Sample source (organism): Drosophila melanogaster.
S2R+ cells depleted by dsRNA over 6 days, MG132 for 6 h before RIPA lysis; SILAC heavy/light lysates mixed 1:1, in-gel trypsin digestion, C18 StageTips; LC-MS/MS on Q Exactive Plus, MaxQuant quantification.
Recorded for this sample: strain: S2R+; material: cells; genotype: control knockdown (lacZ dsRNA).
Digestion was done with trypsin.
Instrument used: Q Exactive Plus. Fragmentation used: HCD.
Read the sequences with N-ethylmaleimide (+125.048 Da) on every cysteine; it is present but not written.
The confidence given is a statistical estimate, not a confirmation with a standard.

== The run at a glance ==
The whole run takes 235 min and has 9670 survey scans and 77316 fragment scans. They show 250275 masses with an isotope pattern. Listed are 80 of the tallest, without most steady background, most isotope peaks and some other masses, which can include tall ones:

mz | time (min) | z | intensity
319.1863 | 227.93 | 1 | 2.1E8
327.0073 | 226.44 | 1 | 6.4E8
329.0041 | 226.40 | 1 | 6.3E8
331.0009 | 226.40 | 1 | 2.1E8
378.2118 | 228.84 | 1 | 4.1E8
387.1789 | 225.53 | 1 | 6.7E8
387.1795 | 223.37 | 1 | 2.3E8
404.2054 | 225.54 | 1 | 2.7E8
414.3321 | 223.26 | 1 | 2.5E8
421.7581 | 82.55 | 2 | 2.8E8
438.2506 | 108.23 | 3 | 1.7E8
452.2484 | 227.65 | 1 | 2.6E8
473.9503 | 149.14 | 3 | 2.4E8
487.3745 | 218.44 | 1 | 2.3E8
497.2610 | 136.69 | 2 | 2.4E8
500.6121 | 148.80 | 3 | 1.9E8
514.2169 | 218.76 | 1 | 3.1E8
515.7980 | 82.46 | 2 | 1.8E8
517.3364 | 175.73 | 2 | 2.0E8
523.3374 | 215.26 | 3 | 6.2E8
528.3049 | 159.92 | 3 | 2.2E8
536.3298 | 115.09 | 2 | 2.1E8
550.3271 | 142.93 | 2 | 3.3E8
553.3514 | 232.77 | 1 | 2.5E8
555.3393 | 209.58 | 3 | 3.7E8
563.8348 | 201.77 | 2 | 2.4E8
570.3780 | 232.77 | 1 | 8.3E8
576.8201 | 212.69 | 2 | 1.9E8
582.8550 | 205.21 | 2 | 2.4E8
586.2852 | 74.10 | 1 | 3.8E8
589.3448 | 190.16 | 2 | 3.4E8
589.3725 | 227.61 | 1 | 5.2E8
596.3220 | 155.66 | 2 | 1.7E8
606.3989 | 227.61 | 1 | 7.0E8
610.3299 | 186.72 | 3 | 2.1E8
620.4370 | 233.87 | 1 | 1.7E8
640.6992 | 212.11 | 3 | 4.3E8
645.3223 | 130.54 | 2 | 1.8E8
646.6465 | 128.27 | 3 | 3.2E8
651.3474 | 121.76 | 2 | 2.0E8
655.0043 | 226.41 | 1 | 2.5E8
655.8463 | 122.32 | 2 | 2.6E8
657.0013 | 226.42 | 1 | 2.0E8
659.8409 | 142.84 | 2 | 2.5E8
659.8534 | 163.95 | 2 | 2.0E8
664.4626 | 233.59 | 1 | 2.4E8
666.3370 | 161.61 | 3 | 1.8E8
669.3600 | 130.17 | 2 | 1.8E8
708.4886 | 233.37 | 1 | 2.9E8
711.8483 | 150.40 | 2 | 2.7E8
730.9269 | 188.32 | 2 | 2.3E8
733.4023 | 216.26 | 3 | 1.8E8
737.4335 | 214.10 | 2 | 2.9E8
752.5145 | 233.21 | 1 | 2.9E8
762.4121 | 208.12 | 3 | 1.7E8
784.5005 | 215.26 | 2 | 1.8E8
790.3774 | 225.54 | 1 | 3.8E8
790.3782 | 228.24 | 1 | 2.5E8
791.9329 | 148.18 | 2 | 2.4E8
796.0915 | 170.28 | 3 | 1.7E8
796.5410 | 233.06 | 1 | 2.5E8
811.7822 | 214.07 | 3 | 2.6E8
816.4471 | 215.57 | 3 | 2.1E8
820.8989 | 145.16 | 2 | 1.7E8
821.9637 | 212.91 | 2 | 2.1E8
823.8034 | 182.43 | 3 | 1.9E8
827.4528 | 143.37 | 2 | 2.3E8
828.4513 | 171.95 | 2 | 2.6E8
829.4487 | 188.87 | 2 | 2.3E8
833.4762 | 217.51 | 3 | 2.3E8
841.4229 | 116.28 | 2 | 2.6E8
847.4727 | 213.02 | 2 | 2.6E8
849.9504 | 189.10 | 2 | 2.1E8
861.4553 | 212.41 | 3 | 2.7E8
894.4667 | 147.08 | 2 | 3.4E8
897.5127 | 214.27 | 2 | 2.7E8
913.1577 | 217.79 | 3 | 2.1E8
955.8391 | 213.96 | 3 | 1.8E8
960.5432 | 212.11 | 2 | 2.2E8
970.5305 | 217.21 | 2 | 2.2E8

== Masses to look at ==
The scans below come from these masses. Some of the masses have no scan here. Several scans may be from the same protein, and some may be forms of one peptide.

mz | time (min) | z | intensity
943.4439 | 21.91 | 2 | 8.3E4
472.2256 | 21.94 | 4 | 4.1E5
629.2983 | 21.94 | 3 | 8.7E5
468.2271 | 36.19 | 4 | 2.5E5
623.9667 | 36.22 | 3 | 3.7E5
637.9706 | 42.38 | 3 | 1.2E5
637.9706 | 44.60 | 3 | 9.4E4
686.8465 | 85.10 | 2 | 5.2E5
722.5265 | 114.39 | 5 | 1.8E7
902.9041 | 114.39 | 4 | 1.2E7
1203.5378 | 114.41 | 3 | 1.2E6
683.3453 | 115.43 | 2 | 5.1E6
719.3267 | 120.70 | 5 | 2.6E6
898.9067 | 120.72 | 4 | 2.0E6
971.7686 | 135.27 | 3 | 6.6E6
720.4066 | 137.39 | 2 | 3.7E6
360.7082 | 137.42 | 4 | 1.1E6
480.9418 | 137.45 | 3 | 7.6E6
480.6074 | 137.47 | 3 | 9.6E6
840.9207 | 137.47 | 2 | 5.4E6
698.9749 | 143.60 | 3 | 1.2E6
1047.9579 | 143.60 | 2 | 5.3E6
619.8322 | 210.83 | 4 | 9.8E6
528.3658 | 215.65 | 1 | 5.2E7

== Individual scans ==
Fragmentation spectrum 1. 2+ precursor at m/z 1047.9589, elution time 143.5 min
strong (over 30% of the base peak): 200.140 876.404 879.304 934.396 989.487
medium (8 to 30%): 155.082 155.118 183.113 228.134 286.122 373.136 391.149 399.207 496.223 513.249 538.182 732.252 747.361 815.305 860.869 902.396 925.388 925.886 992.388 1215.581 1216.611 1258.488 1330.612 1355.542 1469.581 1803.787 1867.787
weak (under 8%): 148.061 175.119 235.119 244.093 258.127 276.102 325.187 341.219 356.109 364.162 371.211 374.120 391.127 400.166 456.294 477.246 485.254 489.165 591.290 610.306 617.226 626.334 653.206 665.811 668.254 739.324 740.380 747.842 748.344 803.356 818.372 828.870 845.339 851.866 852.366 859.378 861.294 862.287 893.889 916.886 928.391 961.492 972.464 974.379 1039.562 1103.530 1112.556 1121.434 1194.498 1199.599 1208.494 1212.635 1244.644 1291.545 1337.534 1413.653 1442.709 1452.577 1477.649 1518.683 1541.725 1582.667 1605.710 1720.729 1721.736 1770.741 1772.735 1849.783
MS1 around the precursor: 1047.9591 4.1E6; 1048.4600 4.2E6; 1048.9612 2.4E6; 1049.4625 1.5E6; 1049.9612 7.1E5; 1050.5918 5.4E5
Identified fragments: y1 at 148.061; int PG at 155.082; a2 at 200.140; b2 at 228.134; int PH at 235.119; int QD at 244.093; int M[Oxidation]Q at 276.102; int PGM at 286.122; b3 at 325.187; int PHE at 364.162; y3-H2O at 373.136; y3-NH3 at 374.120; int DM[Oxidation]Q at 391.127; y3 at 391.149; int IPGM at 399.207; int PHEL at 477.246; a5 at 485.254; int PEDM[Oxidation] at 489.165; b5-NH3 at 496.223; b5 at 513.249; y4 at 538.182; int PGMLNP at 610.306; int PEDM[Oxidation]Q at 617.226; b6 at 626.334; y5 at 653.206; int PEDM[Oxidation]QD at 732.252; b7 at 740.380; y7-CH4SO at 815.305; y7-H2O at 861.294; y7 at 879.304; y16-CH4SO 2+ at 902.396; y16-H2O 2+ at 925.388; y16-NH3 2+ at 925.886; y8-CH4SO at 928.391; y16 2+ at 934.396; y8-H2O at 974.379; y8 at 992.388; b10 at 1103.530; y9 at 1121.434; y10-CH4SO at 1194.498; b11-NH3 at 1199.599; b11 at 1216.611; y10 at 1258.488; y11-CH4SO at 1291.545; y11-H2O at 1337.534; y11 at 1355.542; b13 at 1442.709; y12 at 1469.581; y13 at 1582.667; y15 at 1770.741; y16-CH4SO at 1803.787; y16-H2O at 1849.783; y16 at 1867.787
Rank 1: NIPGMLNPHELPEDM[Oxidation]QDE, probability 99%
Source protein: Exportin-1 (emb, Q9TVM2)

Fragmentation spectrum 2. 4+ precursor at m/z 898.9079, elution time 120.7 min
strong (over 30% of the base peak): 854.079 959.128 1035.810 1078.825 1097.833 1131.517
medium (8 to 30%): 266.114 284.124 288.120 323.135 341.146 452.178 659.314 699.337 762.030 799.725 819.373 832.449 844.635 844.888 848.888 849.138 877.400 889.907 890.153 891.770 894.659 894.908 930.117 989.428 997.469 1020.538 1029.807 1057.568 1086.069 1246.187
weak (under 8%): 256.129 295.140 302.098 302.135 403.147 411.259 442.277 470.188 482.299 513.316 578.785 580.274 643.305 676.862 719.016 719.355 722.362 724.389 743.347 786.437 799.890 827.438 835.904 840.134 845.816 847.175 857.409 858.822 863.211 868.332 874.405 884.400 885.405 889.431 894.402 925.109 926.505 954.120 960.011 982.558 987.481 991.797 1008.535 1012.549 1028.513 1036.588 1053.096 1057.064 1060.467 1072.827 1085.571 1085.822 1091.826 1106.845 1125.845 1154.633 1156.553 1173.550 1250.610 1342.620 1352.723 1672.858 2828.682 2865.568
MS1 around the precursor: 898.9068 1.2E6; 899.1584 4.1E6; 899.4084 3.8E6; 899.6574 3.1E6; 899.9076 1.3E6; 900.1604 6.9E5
Identified fragments: b3-H2O at 284.124; int TGE at 288.120; int GED at 302.098; b3 at 302.135; b4-H2O at 341.146; int TGED at 403.147; b5-H2O at 470.188; y9 2+ at 578.785; y10 2+ at 643.305; y5 at 699.337; y18 3+ at 719.016; y18 3+ iso1 at 719.355; y12 2+ at 743.347; y19 3+ at 762.030; y20 3+ at 799.725; y13 2+ at 799.890; y6 at 827.438; y29 4+ at 848.888; y29 4+ iso1 at 849.138; y21 3+ at 854.079; y22 3+ at 891.770; prec-H2O 4+ at 894.402; prec-NH3 4+ at 894.659; prec-NH3 4+ iso1 at 894.908; y23 3+ at 930.117; y24 3+ at 959.128; y25 3+ at 997.469; y8 at 1028.513; y26 3+ at 1035.810; y27 3+ at 1078.825; y28 3+ at 1097.833; y29 3+ at 1131.517
Rank 1: EATGEDDSDLYLEEREAALAEEQSNKHQMQR, probability 99%
Source protein: Exportin-1 (emb, Q9TVM2)

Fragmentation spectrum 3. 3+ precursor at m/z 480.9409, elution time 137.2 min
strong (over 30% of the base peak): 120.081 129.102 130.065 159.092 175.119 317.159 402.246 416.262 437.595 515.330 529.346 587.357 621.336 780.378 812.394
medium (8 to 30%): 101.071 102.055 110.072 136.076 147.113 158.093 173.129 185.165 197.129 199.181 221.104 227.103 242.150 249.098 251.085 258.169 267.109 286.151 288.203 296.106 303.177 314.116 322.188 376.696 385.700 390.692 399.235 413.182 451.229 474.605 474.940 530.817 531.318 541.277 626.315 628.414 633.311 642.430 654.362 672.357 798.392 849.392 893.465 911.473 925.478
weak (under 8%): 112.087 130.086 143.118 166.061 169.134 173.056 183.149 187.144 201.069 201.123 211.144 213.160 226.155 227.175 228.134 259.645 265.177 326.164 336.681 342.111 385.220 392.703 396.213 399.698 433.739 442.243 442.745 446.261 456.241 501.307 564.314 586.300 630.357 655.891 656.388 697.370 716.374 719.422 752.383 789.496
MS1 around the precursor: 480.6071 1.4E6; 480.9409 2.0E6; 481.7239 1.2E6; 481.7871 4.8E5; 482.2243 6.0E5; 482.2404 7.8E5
Identified fragments: Imm-Q at 101.071; a1 at 102.055; Imm-H at 110.072; Imm-R-NH3 at 112.087; Imm-F at 120.081; y1-NH3 at 158.093; y1 at 175.119; b2-H2O at 249.098; b4-H2O 2+ at 259.645; y4 2+ at 265.177; b2 at 267.109; y2 at 288.203; b5-H2O 2+ at 317.159; b5 2+ at 326.164; int LRD at 385.220; b6-H2O 2+ at 390.692; y3-NH3 at 399.235; b6 2+ at 399.698; y3 at 416.262; y10 3+ at 437.595; b7 2+ at 456.241; prec-H2O 3+ at 474.605; prec-H2O 3+ iso1 at 474.940; y4 at 529.346; y8 2+ at 530.817; y8 2+ iso1 at 531.318; y9 2+ at 587.357; b5-H2O at 633.311; y5 at 642.430; y10 2+ at 655.891; y10 2+ iso1 at 656.388; b6-H2O at 780.378; y6 at 789.496; b6 at 798.392; b7-H2O at 893.465; b7 at 911.473
Rank 1: EHLRDFLIQIR picked at isotope +1, probability 99%
Source protein: Exportin-1 (emb, Q9TVM2)

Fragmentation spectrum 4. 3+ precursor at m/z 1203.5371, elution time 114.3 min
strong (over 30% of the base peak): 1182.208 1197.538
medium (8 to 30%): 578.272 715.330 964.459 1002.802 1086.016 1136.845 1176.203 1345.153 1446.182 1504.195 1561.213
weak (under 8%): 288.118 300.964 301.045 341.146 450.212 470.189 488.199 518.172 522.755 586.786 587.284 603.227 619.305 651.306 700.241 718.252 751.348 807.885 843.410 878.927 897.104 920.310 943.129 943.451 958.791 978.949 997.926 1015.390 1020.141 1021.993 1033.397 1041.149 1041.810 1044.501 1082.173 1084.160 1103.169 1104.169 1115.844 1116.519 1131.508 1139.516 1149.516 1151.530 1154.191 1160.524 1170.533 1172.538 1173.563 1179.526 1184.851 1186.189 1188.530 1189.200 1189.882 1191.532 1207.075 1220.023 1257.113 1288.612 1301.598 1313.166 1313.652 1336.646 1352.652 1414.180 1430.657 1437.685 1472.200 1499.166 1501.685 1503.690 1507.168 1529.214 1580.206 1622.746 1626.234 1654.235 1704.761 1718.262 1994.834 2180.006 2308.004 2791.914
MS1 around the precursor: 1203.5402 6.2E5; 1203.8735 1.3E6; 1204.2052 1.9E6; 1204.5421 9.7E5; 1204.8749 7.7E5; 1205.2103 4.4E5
Compared with scan 2, the neutral mass is about 15.99 Da heavier. Moved by the same mass, divided by the ion's charge: that scan's y5 to 715.330, y8 to 1044.501, y9 2+ to 586.786, y10 2+ to 651.306, y12 2+ to 751.348.
Identified fragments: int TGE at 288.118; b4-H2O at 341.146; y3 at 450.212; b5-H2O at 470.189; b5 at 488.199; y8 2+ at 522.755; y4 at 578.272; y9 2+ at 586.786; b6 at 603.227; y10-CH4SO 2+ at 619.305; y10 2+ at 651.306; b7-H2O at 700.241; y5 at 715.330; b7 at 718.252; y12 2+ at 751.348; y13 2+ at 807.885; y15 2+ at 878.927; b9 at 920.310; y16 2+ at 943.451; b18 2+ at 997.926; b10-H2O at 1015.390; b10 at 1033.397; y8 at 1044.501; y18 2+ at 1086.016; y28 3+ at 1103.169; y29 3+ at 1136.845; y30 3+ at 1160.524; prec-CH4SO 3+ at 1182.208; prec-H2O 3+ at 1197.538; y20 2+ at 1207.075; y21 2+ at 1288.612; y10 at 1301.598; y22-NH3 2+ at 1336.646; y22 2+ at 1345.153; y24-CH4SO 2+ at 1414.180; y11 at 1430.657; y24-NH3 2+ at 1437.685; y24 2+ at 1446.182; y12 at 1501.685; y25 2+ at 1503.690; y25 2+ iso1 at 1504.195; b27-H2O 2+ at 1507.168; y26-CH4SO 2+ at 1529.214; y26 2+ at 1561.213; b28 2+ at 1580.206; y28 2+ at 1654.235; y29 2+ at 1704.761; b18 at 1994.834; b21 at 2308.004
Rank 1: EATGEDDSDLYLEEREAALAEEQSNKHQM[Oxidation]QR, probability 99%
Source protein: Exportin-1 (emb, Q9TVM2)

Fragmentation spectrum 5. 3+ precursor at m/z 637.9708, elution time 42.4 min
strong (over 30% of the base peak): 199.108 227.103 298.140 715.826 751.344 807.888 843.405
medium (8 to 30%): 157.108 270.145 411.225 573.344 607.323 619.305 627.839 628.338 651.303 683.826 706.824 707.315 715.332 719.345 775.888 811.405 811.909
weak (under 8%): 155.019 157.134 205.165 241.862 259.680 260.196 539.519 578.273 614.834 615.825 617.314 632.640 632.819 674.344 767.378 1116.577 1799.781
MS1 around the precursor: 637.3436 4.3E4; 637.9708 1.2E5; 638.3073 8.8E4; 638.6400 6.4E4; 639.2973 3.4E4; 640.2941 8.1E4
Identified fragments: y1-H2O at 157.108; a2 at 199.108; b2 at 227.103; a3 at 270.145; b3 at 298.140; b4 at 411.225; y4 at 578.273; y10-CH4SO 2+ at 619.305; y10 2+ at 651.303; y11-CH4SO 2+ at 683.826; y11-H2O 2+ at 706.824; y11-NH3 2+ at 707.315; y5 at 715.332; y11 2+ at 715.826; y12-CH4SO 2+ at 719.345; y12 2+ at 751.344; y13-CH4SO 2+ at 775.888; y13 2+ at 807.888; y14-CH4SO 2+ at 811.405; y14-CH4SO 2+ iso1 at 811.909; y14 2+ at 843.405
Rank 1: [Delta:H(2)C(2)]-EAALAEEQSNKHQM[Oxidation]QR, probability 40%; something else, probability 60%
Source protein: Exportin-1 (emb, Q9TVM2), if the peptide is right

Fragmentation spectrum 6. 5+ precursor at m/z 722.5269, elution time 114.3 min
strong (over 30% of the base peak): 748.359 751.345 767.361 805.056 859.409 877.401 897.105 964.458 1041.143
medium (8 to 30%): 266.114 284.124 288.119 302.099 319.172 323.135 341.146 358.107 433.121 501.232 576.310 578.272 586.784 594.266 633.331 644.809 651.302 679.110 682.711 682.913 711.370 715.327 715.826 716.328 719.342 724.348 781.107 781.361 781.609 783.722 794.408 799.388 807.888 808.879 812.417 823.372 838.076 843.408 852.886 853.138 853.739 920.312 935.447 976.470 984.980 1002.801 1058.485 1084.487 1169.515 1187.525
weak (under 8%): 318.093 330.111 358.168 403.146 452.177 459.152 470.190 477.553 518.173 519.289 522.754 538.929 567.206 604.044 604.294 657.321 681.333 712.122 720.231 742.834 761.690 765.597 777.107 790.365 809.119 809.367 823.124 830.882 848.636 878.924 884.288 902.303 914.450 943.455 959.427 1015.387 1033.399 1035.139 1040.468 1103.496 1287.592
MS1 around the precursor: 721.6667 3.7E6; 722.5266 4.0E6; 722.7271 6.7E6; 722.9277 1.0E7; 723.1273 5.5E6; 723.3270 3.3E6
Same neutral mass as scan 4, at another charge and at about the same time. Shared peaks include that scan's y4, y5, y8 2+, y9 2+, y10 2+, y12 2+, y13 2+ and y15 2+.
Identified fragments: b3-H2O at 284.124; int TGE at 288.119; int GED at 302.099; int DDS at 318.093; b4-H2O at 341.146; y5 2+ at 358.168; int TGED at 403.146; int DDSD at 433.121; b5-H2O at 470.190; y11 3+ at 477.553; y12 3+ at 501.232; y8 2+ at 522.754; y13 3+ at 538.929; y4 at 578.272; y9 2+ at 586.784; y10 2+ at 651.302; y17 3+ at 681.333; y5 at 715.327; y11 2+ at 715.826; y11 2+ iso1 at 716.328; y12-CH4SO 2+ at 719.342; y18 3+ at 724.348; y12-NH3 2+ at 742.834; y12 2+ at 751.345; y19 3+ at 767.361; y20 3+ at 805.056; y13 2+ at 807.888; y14 2+ at 843.408; y21 3+ at 859.409; y15 2+ at 878.924; y22 3+ at 897.105; b9-H2O at 902.303; b9 at 920.312; y23 3+ at 935.447; y24 3+ at 964.458; y25 3+ at 1002.801; b10-H2O at 1015.387; b10 at 1033.399; y26 3+ at 1041.143
Rank 1: EATGEDDSDLYLEEREAALAEEQSNKHQM[Oxidation]QR, probability 99%
Source protein: Exportin-1 (emb, Q9TVM2)
Likely interfering peptide: EVGKDSLTCEVENGGSLGSR, charge 3, m/z 721.34; its peaks: y3 at 319.172; y5 at 519.289; y6 at 576.310; y7 at 633.331; b9 at 1058.485; b10 at 1187.525

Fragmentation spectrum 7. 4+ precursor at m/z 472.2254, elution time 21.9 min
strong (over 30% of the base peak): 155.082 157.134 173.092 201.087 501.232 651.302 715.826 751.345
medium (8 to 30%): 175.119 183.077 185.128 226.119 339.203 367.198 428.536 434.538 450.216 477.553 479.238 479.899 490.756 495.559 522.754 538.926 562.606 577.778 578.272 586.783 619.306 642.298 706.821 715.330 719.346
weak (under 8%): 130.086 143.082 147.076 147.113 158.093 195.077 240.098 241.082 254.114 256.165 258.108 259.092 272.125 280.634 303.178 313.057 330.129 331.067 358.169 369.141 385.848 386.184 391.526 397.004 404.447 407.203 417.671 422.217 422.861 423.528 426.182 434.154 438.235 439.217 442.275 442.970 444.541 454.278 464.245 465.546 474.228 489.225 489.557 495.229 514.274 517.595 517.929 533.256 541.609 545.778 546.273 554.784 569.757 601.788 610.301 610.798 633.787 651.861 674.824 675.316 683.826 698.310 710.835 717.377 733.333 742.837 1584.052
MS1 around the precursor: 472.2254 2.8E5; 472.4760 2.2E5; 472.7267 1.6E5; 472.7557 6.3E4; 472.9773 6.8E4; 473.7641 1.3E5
Compared with scan 4, the neutral mass is about 1722.72 Da lighter. Recurring here: scan 4's y3, y4, y5, y8 2+, y9 2+, y10 2+ and y12 2+. Moved by the same mass, divided by the ion's charge: that scan's b18 to 272.125 (b3 here), y29 3+ to 562.606 (y14 3+ here).
Identified fragments: int AA at 143.082; int AL-CO at 157.134; y1-NH3 at 158.093; a2 at 173.092; y1 at 175.119; b2-H2O at 183.077; int AL at 185.128; b2 at 201.087; int EQ-H2O at 240.098; int EE-H2O at 241.082; b3-H2O at 254.114; int AAL at 256.165; int EQ at 258.108; int EE at 259.092; b3 at 272.125; y2 at 303.178; int AEE at 330.129; y5 2+ at 358.169; b4-H2O at 367.198; y9 3+ at 391.526; y13 4+ at 404.447; y6 2+ at 422.217; y10 3+ at 434.538; b5-H2O at 438.235; y3 at 450.216; y11 3+ at 477.553; y7 2+ at 479.238; y8-CH4SO 2+ at 490.756; y12 3+ at 501.232; y4-CH4SO at 514.274; y8 2+ at 522.754; y13 3+ at 538.926; y9-CH4SO 2+ at 554.784; y14 3+ at 562.606; y4 at 578.272; y9 2+ at 586.783; y10-CH4SO 2+ at 619.306; y10-H2O 2+ at 642.298; y10 2+ at 651.302; y11-CH4SO 2+ at 683.826; y5-NH3 at 698.310; y11-H2O 2+ at 706.821; y5 at 715.330; y11 2+ at 715.826; y12-CH4SO 2+ at 719.346; y12-NH3 2+ at 742.837; y12 2+ at 751.345
Rank 1: EAALAEEQSNKHQM[Oxidation]QR, probability 99%
Source protein: Exportin-1 (emb, Q9TVM2)

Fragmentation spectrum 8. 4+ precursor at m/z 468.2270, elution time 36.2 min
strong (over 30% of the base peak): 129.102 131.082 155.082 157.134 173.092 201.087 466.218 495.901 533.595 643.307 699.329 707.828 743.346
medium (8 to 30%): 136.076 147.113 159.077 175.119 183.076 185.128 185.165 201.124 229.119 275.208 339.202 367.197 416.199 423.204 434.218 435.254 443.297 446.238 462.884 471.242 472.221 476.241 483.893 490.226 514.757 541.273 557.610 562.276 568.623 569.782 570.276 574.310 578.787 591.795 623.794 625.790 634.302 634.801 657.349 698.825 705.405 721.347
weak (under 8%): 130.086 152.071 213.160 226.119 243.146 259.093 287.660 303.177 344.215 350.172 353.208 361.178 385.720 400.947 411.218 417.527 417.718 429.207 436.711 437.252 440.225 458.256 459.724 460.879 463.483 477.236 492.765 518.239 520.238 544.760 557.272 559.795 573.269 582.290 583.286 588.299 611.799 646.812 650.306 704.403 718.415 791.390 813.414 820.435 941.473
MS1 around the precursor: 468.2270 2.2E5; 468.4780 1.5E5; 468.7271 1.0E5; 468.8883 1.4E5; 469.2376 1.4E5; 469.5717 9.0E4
Relative to scan 7, this peptide measures about 15.99 Da lighter. Recurring here: scan 7's b2, y1 and y2. Moved by the same mass, divided by the ion's charge: scan 7's y3 to 434.218, y4 to 562.276, y5 to 699.329, y5 2+ to 350.172, y7 2+ to 471.242.
Identified fragments: int AL-CO at 157.134; a2 at 173.092; y1 at 175.119; b2-H2O at 183.076; int AL at 185.128; b2 at 201.087; int NK at 243.146; int EE at 259.093; y2 at 303.177; y5 2+ at 350.172; b4-H2O at 367.197; y10 3+ at 429.207; y3 at 434.218; y7 2+ at 471.242; y11 3+ at 472.221; y12 3+ at 495.901; y8 2+ at 514.757; y13 3+ at 533.595; y14 3+ at 557.272; y14 3+ iso1 at 557.610; y4 at 562.276; y9-H2O 2+ at 569.782; y9-NH3 2+ at 570.276; y9 2+ at 578.787; y10-H2O 2+ at 634.302; y10-H2O 2+ iso1 at 634.801; y10 2+ at 643.307; y11-H2O 2+ at 698.825; y5 at 699.329; y11 2+ at 707.828; y12 2+ at 743.346; y7 at 941.473
Rank 1: EAALAEEQSNKHQMQR, probability 99%
Source protein: Exportin-1 (emb, Q9TVM2)

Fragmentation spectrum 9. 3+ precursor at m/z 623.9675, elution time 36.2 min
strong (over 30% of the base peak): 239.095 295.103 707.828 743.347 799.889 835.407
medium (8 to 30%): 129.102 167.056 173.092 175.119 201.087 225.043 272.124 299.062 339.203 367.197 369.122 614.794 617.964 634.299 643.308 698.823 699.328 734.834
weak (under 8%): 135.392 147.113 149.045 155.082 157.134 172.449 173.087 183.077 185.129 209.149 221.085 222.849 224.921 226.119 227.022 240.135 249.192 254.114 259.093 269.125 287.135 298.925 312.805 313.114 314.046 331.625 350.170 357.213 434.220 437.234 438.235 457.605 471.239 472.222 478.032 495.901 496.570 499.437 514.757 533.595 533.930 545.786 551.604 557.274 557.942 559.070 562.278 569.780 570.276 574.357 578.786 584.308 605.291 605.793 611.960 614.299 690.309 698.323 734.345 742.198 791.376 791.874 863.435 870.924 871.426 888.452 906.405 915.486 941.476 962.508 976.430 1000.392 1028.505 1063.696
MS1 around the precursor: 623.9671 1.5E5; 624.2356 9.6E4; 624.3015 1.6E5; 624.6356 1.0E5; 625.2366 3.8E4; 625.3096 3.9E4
The same neutral mass as scan 8, at another charge and at about the same time. Recurring here: that scan's y7 2+, y8 2+, y9 2+, y10 2+, y11 2+, y12 2+, y13 3+ and y14 3+.
Identified fragments: int AL-CO at 157.134; a2 at 173.092; y1 at 175.119; b2-H2O at 183.077; int AL at 185.129; b2 at 201.087; b3-H2O at 254.114; int EE at 259.093; b3 at 272.124; y5 2+ at 350.170; b4-H2O at 367.197; y3 at 434.220; b5-H2O at 438.235; y7 2+ at 471.239; y8 2+ at 514.757; y13 3+ at 533.595; y13 3+ iso1 at 533.930; y14 3+ at 557.274; y4 at 562.278; y9-H2O 2+ at 569.780; y9-NH3 2+ at 570.276; y9 2+ at 578.786; prec-H2O 3+ at 617.964; y10-H2O 2+ at 634.299; y10 2+ at 643.308; y11-H2O 2+ at 698.823; y11 2+ at 707.828; y12-H2O 2+ at 734.345; y12-NH3 2+ at 734.834; y12 2+ at 743.347; y13-NH3 2+ at 791.376; y13-NH3 2+ iso1 at 791.874; y13 2+ at 799.889; y14 2+ at 835.407; y15 2+ at 870.924; y15 2+ iso1 at 871.426; y7 at 941.476; y8 at 1028.505
Rank 1: EAALAEEQSNKHQMQR, probability 99%
Source protein: Exportin-1 (emb, Q9TVM2)

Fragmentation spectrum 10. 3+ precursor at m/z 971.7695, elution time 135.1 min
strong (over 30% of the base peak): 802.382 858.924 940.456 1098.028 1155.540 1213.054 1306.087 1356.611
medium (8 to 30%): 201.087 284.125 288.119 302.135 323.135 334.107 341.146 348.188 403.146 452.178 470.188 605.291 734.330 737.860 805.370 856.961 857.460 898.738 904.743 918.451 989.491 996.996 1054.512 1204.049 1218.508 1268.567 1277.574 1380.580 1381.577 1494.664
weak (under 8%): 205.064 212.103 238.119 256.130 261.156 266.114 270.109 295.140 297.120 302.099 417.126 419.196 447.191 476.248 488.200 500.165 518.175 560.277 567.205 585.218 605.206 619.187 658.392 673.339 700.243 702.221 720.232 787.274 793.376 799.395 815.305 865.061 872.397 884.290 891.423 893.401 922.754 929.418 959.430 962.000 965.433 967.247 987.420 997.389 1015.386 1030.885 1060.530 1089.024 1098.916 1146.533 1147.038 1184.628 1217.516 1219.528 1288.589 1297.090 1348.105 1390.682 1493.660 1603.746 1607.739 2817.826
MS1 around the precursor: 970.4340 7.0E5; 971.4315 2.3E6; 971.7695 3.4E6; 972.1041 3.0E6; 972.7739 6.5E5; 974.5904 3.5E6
Identified fragments: b2 at 201.087; y2 at 261.156; int TGE-H2O at 270.109; b3-H2O at 284.125; int TGE at 288.119; int GED at 302.099; b3 at 302.135; b4-H2O at 341.146; y3 at 348.188; int TGED at 403.146; int GEDD at 417.126; b5-H2O at 470.188; y4 at 476.248; b5 at 488.200; b6-H2O at 585.218; y5 at 605.291; y12 2+ at 673.339; b7-H2O at 700.243; y6 at 734.330; y13 2+ at 737.860; b8-H2O at 787.274; y14-H2O 2+ at 793.376; y14 2+ at 802.382; y7 at 805.370; y15 2+ at 858.924; y24 3+ at 904.743; y8 at 918.451; y16 2+ at 940.456; prec-H2O 3+ at 965.433; y9 at 989.491; y17 2+ at 996.996; b10-H2O at 1015.386; y18 2+ at 1054.512; y10 at 1060.530; y19-H2O 2+ at 1089.024; y19 2+ at 1098.028; y20-H2O 2+ at 1146.533; y20-NH3 2+ at 1147.038; y20 2+ at 1155.540; y21-H2O 2+ at 1204.049; y21 2+ at 1213.054; y22-H2O 2+ at 1268.567; y22 2+ at 1277.574; y23-H2O 2+ at 1297.090; y23 2+ at 1306.087; y24-NH3 2+ at 1348.105; y24 2+ at 1356.611; y14 at 1603.746
Rank 1: EATGEDDSDLYLEEREAALAEEQSNK picked at isotope +1, probability 99%
Source protein: Exportin-1 (emb, Q9TVM2)

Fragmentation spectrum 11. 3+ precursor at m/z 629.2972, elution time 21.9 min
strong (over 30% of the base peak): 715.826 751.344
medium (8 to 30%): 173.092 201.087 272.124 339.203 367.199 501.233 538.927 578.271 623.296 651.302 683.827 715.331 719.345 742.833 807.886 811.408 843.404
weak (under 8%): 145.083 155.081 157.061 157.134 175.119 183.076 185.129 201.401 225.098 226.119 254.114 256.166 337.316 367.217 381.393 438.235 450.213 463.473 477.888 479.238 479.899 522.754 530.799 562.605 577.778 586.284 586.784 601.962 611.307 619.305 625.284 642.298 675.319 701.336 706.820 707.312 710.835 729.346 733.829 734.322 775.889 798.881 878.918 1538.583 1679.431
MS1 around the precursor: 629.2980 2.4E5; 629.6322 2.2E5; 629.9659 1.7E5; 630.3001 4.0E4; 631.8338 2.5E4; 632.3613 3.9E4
Same neutral mass as scan 7, in a different charge state and at about the same time. Recurring here: that scan's y7 2+, y8 2+, y9 2+, y10 2+, y11 2+, y12 2+, y13 3+ and y14 3+.
Identified fragments: int AL-CO at 157.134; a2 at 173.092; y1 at 175.119; b2-H2O at 183.076; int AL at 185.129; b2 at 201.087; b3-H2O at 254.114; int AAL at 256.166; b3 at 272.124; b4-H2O at 367.199; b5-H2O at 438.235; y3 at 450.213; y7 2+ at 479.238; y8 2+ at 522.754; y13 3+ at 538.927; y14 3+ at 562.605; y4 at 578.271; b11 2+ at 586.284; y9 2+ at 586.784; y10-CH4SO 2+ at 619.305; prec-H2O 3+ at 623.296; y10-H2O 2+ at 642.298; y10 2+ at 651.302; y11-CH4SO 2+ at 683.827; y11-H2O 2+ at 706.820; y11-NH3 2+ at 707.312; y5 at 715.331; y11 2+ at 715.826; y12-CH4SO 2+ at 719.345; y12-NH3 2+ at 742.833; y12 2+ at 751.344; y13-CH4SO 2+ at 775.889; y13-H2O 2+ at 798.881; y13 2+ at 807.886; y14-CH4SO 2+ at 811.408; y14 2+ at 843.404; y15 2+ at 878.918
Rank 1: EAALAEEQSNKHQM[Oxidation]QR, probability 99%
Source protein: Exportin-1 (emb, Q9TVM2)

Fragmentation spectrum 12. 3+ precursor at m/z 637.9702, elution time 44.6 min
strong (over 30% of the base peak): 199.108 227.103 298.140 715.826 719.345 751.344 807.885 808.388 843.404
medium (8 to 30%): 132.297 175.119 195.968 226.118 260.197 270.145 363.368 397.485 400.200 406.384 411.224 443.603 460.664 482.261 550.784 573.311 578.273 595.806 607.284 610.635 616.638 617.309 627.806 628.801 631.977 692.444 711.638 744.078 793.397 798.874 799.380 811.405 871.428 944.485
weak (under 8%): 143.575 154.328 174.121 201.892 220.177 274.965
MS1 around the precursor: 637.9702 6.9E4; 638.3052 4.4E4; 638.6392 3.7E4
Identified fragments: y1 at 175.119; a2 at 199.108; b2 at 227.103; a3 at 270.145; b3 at 298.140; b4 at 411.224; b5 at 482.261; y4 at 578.273; prec-CH4SO 3+ at 616.638; y11 2+ at 715.826; y12-CH4SO 2+ at 719.345; y12 2+ at 751.344; y13-H2O 2+ at 798.874; y13-NH3 2+ at 799.380; y13 2+ at 807.885; y13 2+ iso1 at 808.388; y14-CH4SO 2+ at 811.405; y14 2+ at 843.404
Rank 1: [Delta:H(2)C(2)]-EAALAEEQSNKHQM[Oxidation]QR, probability 40%; something else, probability 60%
Source protein: Exportin-1 (emb, Q9TVM2), if the peptide is right

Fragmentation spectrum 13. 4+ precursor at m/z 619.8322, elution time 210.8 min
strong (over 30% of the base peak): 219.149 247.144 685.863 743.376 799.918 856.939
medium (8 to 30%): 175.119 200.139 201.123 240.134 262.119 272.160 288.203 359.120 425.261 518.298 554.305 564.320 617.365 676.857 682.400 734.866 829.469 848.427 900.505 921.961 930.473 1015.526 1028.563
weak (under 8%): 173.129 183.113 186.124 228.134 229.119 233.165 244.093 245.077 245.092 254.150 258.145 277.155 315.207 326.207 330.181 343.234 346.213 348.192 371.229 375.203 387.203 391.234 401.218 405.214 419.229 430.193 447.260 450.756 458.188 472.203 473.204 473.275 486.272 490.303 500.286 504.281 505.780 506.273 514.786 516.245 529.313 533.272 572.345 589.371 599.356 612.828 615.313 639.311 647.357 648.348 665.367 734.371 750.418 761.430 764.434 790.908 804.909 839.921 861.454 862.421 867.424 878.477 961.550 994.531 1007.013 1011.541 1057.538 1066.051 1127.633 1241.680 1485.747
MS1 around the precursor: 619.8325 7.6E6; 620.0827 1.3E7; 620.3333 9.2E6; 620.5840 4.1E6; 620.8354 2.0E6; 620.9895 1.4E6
Identified fragments: int VT-CO at 173.129; y1 at 175.119; int VT-H2O at 183.113; int NL-CO at 200.139; int VT at 201.123; a2 at 219.149; int NL at 228.134; int LD at 229.119; int KE-H2O at 240.134; int EN at 244.093; int DE at 245.077; b2 at 247.144; int TGL-H2O at 254.150; int KE at 258.145; int FN at 262.119; int TGL at 272.160; y2 at 288.203; int FVT-H2O at 330.181; b3 at 346.213; int FVT at 348.192; int DEN at 359.120; int VTGL at 371.229; int LFN at 375.203; int FKE-H2O at 387.203; int FKE at 405.214; int TGLF at 419.229; y3 at 425.261; b4 at 447.260; y7 2+ at 450.756; int DENV at 458.188; int NLDE at 472.203; b5-H2O at 486.272; b5 at 504.281; y8-H2O 2+ at 505.780; y8-NH3 2+ at 506.273; y8 2+ at 514.786; y4 at 554.305; y9 2+ at 564.320; a6 at 589.371; b6-H2O at 599.356; y10-NH3 2+ at 612.828; b6 at 617.365; y5-NH3 at 665.367; y11-H2O 2+ at 676.857; y5 at 682.400; y11 2+ at 685.863; y12-H2O 2+ at 734.371; y12-NH3 2+ at 734.866; y12 2+ at 743.376; b7 at 764.434; y13-H2O 2+ at 790.908; y13 2+ at 799.918; y6 at 829.469; y14-NH3 2+ at 848.427; y14 2+ at 856.939; b8-NH3 at 861.454; b8 at 878.477; y7 at 900.505; y15-NH3 2+ at 921.961; y15 2+ at 930.473; y17-NH3 2+ at 1007.013; y8-NH3 at 1011.541; y17 2+ at 1015.526; y8 at 1028.563; y18-NH3 2+ at 1057.538; y18 2+ at 1066.051; y9 at 1127.633; y10 at 1241.680; y12 at 1485.747
Rank 1: VFVTGLFNLDENVQAFKEHLR, probability 99%
Source protein: Exportin-1 (emb, Q9TVM2)

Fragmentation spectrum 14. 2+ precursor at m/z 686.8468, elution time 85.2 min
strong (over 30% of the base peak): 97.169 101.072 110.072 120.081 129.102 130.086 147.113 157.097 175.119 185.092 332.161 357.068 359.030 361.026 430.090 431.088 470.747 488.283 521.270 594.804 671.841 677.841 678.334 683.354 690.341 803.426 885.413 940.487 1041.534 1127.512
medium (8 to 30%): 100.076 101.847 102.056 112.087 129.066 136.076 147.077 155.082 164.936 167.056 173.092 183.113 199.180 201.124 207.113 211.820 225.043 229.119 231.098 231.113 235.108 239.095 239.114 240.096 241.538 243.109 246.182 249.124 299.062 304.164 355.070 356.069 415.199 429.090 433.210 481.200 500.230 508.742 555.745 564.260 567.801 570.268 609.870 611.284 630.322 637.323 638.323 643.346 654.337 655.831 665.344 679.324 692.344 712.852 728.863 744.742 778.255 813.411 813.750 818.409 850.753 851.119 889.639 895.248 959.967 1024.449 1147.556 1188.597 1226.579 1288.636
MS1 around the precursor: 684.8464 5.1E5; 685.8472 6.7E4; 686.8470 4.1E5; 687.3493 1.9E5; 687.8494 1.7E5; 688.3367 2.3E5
Identified fragments: Imm-Q at 101.072; Imm-H at 110.072; Imm-F at 120.081; y1-H2O at 129.102; y1-NH3 at 130.086; y1 at 147.113; a2 at 157.097; int LS-H2O at 183.113; b2 at 185.092; int LS at 201.124; int FT-H2O at 231.113; int TH at 239.114; int NQ at 243.109; y2 at 246.182; int FT at 249.124; a3 at 304.164; b3 at 332.161; b4-H2O at 415.199; b4 at 433.210; y8 2+ at 470.747; y4 at 488.283; b9 2+ at 500.230; y9 2+ at 521.270; b10-NH3 2+ at 555.745; b10 2+ at 564.260; b5 at 570.268; y10 2+ at 594.804; y11 2+ at 630.322; b6-H2O at 665.344; prec-H2O 2+ at 677.841; prec-NH3 2+ at 678.334; b6 at 683.354; y6 at 690.341; y7 at 803.426; b8 at 885.413; y8 at 940.487; y9 at 1041.534; b10 at 1127.512; y10 at 1188.597; b11 at 1226.579
Rank 1: [Delta:H(2)C(2)]-SAFTHLSDNQVK, probability 80%; something else, probability 20%
Source protein: Exportin-1 (emb, Q9TVM2), if the peptide is right

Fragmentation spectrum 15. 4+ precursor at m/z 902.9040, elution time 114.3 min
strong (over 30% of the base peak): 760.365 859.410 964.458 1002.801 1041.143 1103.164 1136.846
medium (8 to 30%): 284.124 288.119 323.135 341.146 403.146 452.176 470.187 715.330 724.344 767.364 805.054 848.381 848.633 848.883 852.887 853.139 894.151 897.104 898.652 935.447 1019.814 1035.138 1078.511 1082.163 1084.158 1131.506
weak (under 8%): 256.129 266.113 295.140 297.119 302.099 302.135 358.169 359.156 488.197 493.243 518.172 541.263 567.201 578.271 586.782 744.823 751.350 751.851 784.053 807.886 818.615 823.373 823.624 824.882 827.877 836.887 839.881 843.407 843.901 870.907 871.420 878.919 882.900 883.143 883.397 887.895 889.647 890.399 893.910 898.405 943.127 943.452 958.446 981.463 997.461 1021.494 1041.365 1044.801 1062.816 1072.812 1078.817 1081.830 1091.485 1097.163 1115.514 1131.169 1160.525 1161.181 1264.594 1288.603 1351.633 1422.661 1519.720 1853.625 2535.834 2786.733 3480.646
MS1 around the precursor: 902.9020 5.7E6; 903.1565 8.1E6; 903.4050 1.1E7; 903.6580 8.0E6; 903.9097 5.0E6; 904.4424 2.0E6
The same neutral mass as scan 4, in a different charge state and at about the same time. The peaks in common include that scan's y12 2+, y13 2+, y15 2+, y16 2+, y21 2+, y28 3+, y29 3+ and y30 3+.
Identified fragments: b3-H2O at 284.124; int TGE at 288.119; int GED at 302.099; b3 at 302.135; b4-H2O at 341.146; y5 2+ at 358.169; b4 at 359.156; int TGED at 403.146; b5-H2O at 470.187; b5 at 488.197; y4 at 578.271; y9 2+ at 586.782; y5 at 715.330; y18 3+ at 724.344; y12 2+ at 751.350; y12 2+ iso1 at 751.851; y19 3+ at 767.364; y20 3+ at 805.054; y13 2+ at 807.886; y14 2+ at 843.407; y29 4+ at 852.887; y29 4+ iso1 at 853.139; y21 3+ at 859.410; y15 2+ at 878.919; y22 3+ at 897.104; prec-H2O 4+ at 898.405; prec-NH3 4+ at 898.652; y23 3+ at 935.447; y16 2+ at 943.452; y24 3+ at 964.458; y25 3+ at 1002.801; y17 2+ at 1021.494; y26 3+ at 1041.143; y27 3+ at 1084.158; y28 3+ at 1103.164; y29 3+ at 1136.846; y30 3+ at 1160.525; y21 2+ at 1288.603
Rank 1: EATGEDDSDLYLEEREAALAEEQSNKHQM[Oxidation]QR, probability 99%
Source protein: Exportin-1 (emb, Q9TVM2)
Likely interfering peptide: GVEPASWTEQNIAQM[Oxidation]K, charge 2, m/z 902.93; its peaks: y4 at 493.243; b6 at 541.263; y10 at 1264.594; y11 at 1351.633; y12 at 1422.661; y13 at 1519.720

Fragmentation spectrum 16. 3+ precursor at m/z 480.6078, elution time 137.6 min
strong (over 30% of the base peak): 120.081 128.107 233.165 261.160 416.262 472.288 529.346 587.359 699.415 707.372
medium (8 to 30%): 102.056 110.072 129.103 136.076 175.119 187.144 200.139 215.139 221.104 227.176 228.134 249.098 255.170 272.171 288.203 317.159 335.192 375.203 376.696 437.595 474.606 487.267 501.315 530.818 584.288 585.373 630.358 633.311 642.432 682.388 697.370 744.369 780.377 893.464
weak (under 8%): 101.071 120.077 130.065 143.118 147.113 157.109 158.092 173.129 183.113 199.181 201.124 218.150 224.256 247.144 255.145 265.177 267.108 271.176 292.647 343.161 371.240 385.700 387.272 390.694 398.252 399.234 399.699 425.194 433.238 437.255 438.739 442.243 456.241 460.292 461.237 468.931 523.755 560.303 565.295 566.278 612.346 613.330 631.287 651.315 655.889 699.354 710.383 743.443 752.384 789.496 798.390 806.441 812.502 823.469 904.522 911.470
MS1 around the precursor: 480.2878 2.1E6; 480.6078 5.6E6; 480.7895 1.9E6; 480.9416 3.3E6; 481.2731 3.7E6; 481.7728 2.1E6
Identified fragments: Imm-Q at 101.071; a1 at 102.056; Imm-H at 110.072; Imm-F at 120.081; y1-H2O at 157.109; y1-NH3 at 158.092; y1 at 175.119; b2-H2O at 249.098; y4 2+ at 265.177; b2 at 267.108; y2-NH3 at 271.176; y2 at 288.203; b5-H2O 2+ at 317.159; b6-H2O 2+ at 390.694; y3-H2O at 398.252; y3-NH3 at 399.234; b6 2+ at 399.699; y3 at 416.262; y10 3+ at 437.595; b7 2+ at 456.241; prec-H2O 3+ at 474.606; y4 at 529.346; y8 2+ at 530.818; y9 2+ at 587.359; b5-H2O at 633.311; y5 at 642.432; b5 at 651.315; y10 2+ at 655.889; b6-H2O at 780.377; y6 at 789.496; b6 at 798.390; b7-H2O at 893.464; y7 at 904.522; b7 at 911.470
Rank 1: EHLRDFLIQIR, probability 99%
Source protein: Exportin-1 (emb, Q9TVM2)
Likely interfering peptide: FLNITVPR, charge 2, m/z 480.29; its peaks: b2 at 261.160; y2 at 272.171; y3 at 371.240; b3 at 375.203; y4 at 472.288; y5 at 585.373; y6 at 699.415; y7 at 812.502

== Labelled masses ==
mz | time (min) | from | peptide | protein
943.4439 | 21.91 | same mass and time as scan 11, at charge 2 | EAALAEEQSNKHQM[Oxidation]QR | emb
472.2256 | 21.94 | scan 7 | EAALAEEQSNKHQM[Oxidation]QR | emb
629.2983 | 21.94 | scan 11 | EAALAEEQSNKHQM[Oxidation]QR | emb
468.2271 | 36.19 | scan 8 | EAALAEEQSNKHQMQR | emb
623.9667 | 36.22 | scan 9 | EAALAEEQSNKHQMQR | emb
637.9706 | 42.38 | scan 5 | [Delta:H(2)C(2)]-EAALAEEQSNKHQM[Oxidation]QR (only a guess) | emb, if the peptide is right
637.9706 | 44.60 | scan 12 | [Delta:H(2)C(2)]-EAALAEEQSNKHQM[Oxidation]QR (only a guess) | emb, if the peptide is right
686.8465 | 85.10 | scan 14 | [Delta:H(2)C(2)]-SAFTHLSDNQVK (uncertain) | emb, if the peptide is right
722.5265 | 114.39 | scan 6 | EATGEDDSDLYLEEREAALAEEQSNKHQM[Oxidation]QR | emb
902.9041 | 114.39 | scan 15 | EATGEDDSDLYLEEREAALAEEQSNKHQM[Oxidation]QR | emb
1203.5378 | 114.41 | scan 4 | EATGEDDSDLYLEEREAALAEEQSNKHQM[Oxidation]QR | emb
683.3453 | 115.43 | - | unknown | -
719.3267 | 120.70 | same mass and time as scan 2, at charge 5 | EATGEDDSDLYLEEREAALAEEQSNKHQMQR | emb
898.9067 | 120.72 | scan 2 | EATGEDDSDLYLEEREAALAEEQSNKHQMQR | emb
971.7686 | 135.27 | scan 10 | EATGEDDSDLYLEEREAALAEEQSNK picked at isotope +1 | emb
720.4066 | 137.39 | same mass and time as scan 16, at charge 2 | EHLRDFLIQIR | emb
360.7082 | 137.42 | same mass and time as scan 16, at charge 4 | EHLRDFLIQIR | emb
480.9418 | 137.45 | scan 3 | EHLRDFLIQIR picked at isotope +1 | emb
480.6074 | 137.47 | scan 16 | EHLRDFLIQIR | emb
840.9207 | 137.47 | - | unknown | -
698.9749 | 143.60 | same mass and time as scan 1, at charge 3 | NIPGMLNPHELPEDM[Oxidation]QDE | emb
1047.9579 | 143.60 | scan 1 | NIPGMLNPHELPEDM[Oxidation]QDE | emb
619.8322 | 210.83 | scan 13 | VFVTGLFNLDENVQAFKEHLR | emb
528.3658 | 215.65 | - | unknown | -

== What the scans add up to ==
- Scans 1, 2, 3, 4, 6, 7, 8, 9, 10, 11, 13, 15 and 16: 6 peptides of Exportin-1 (emb, Q9TVM2). These scans cover residues 987-1063 of its 1063 residues. Scans 5, 12 and 14 may belong here too.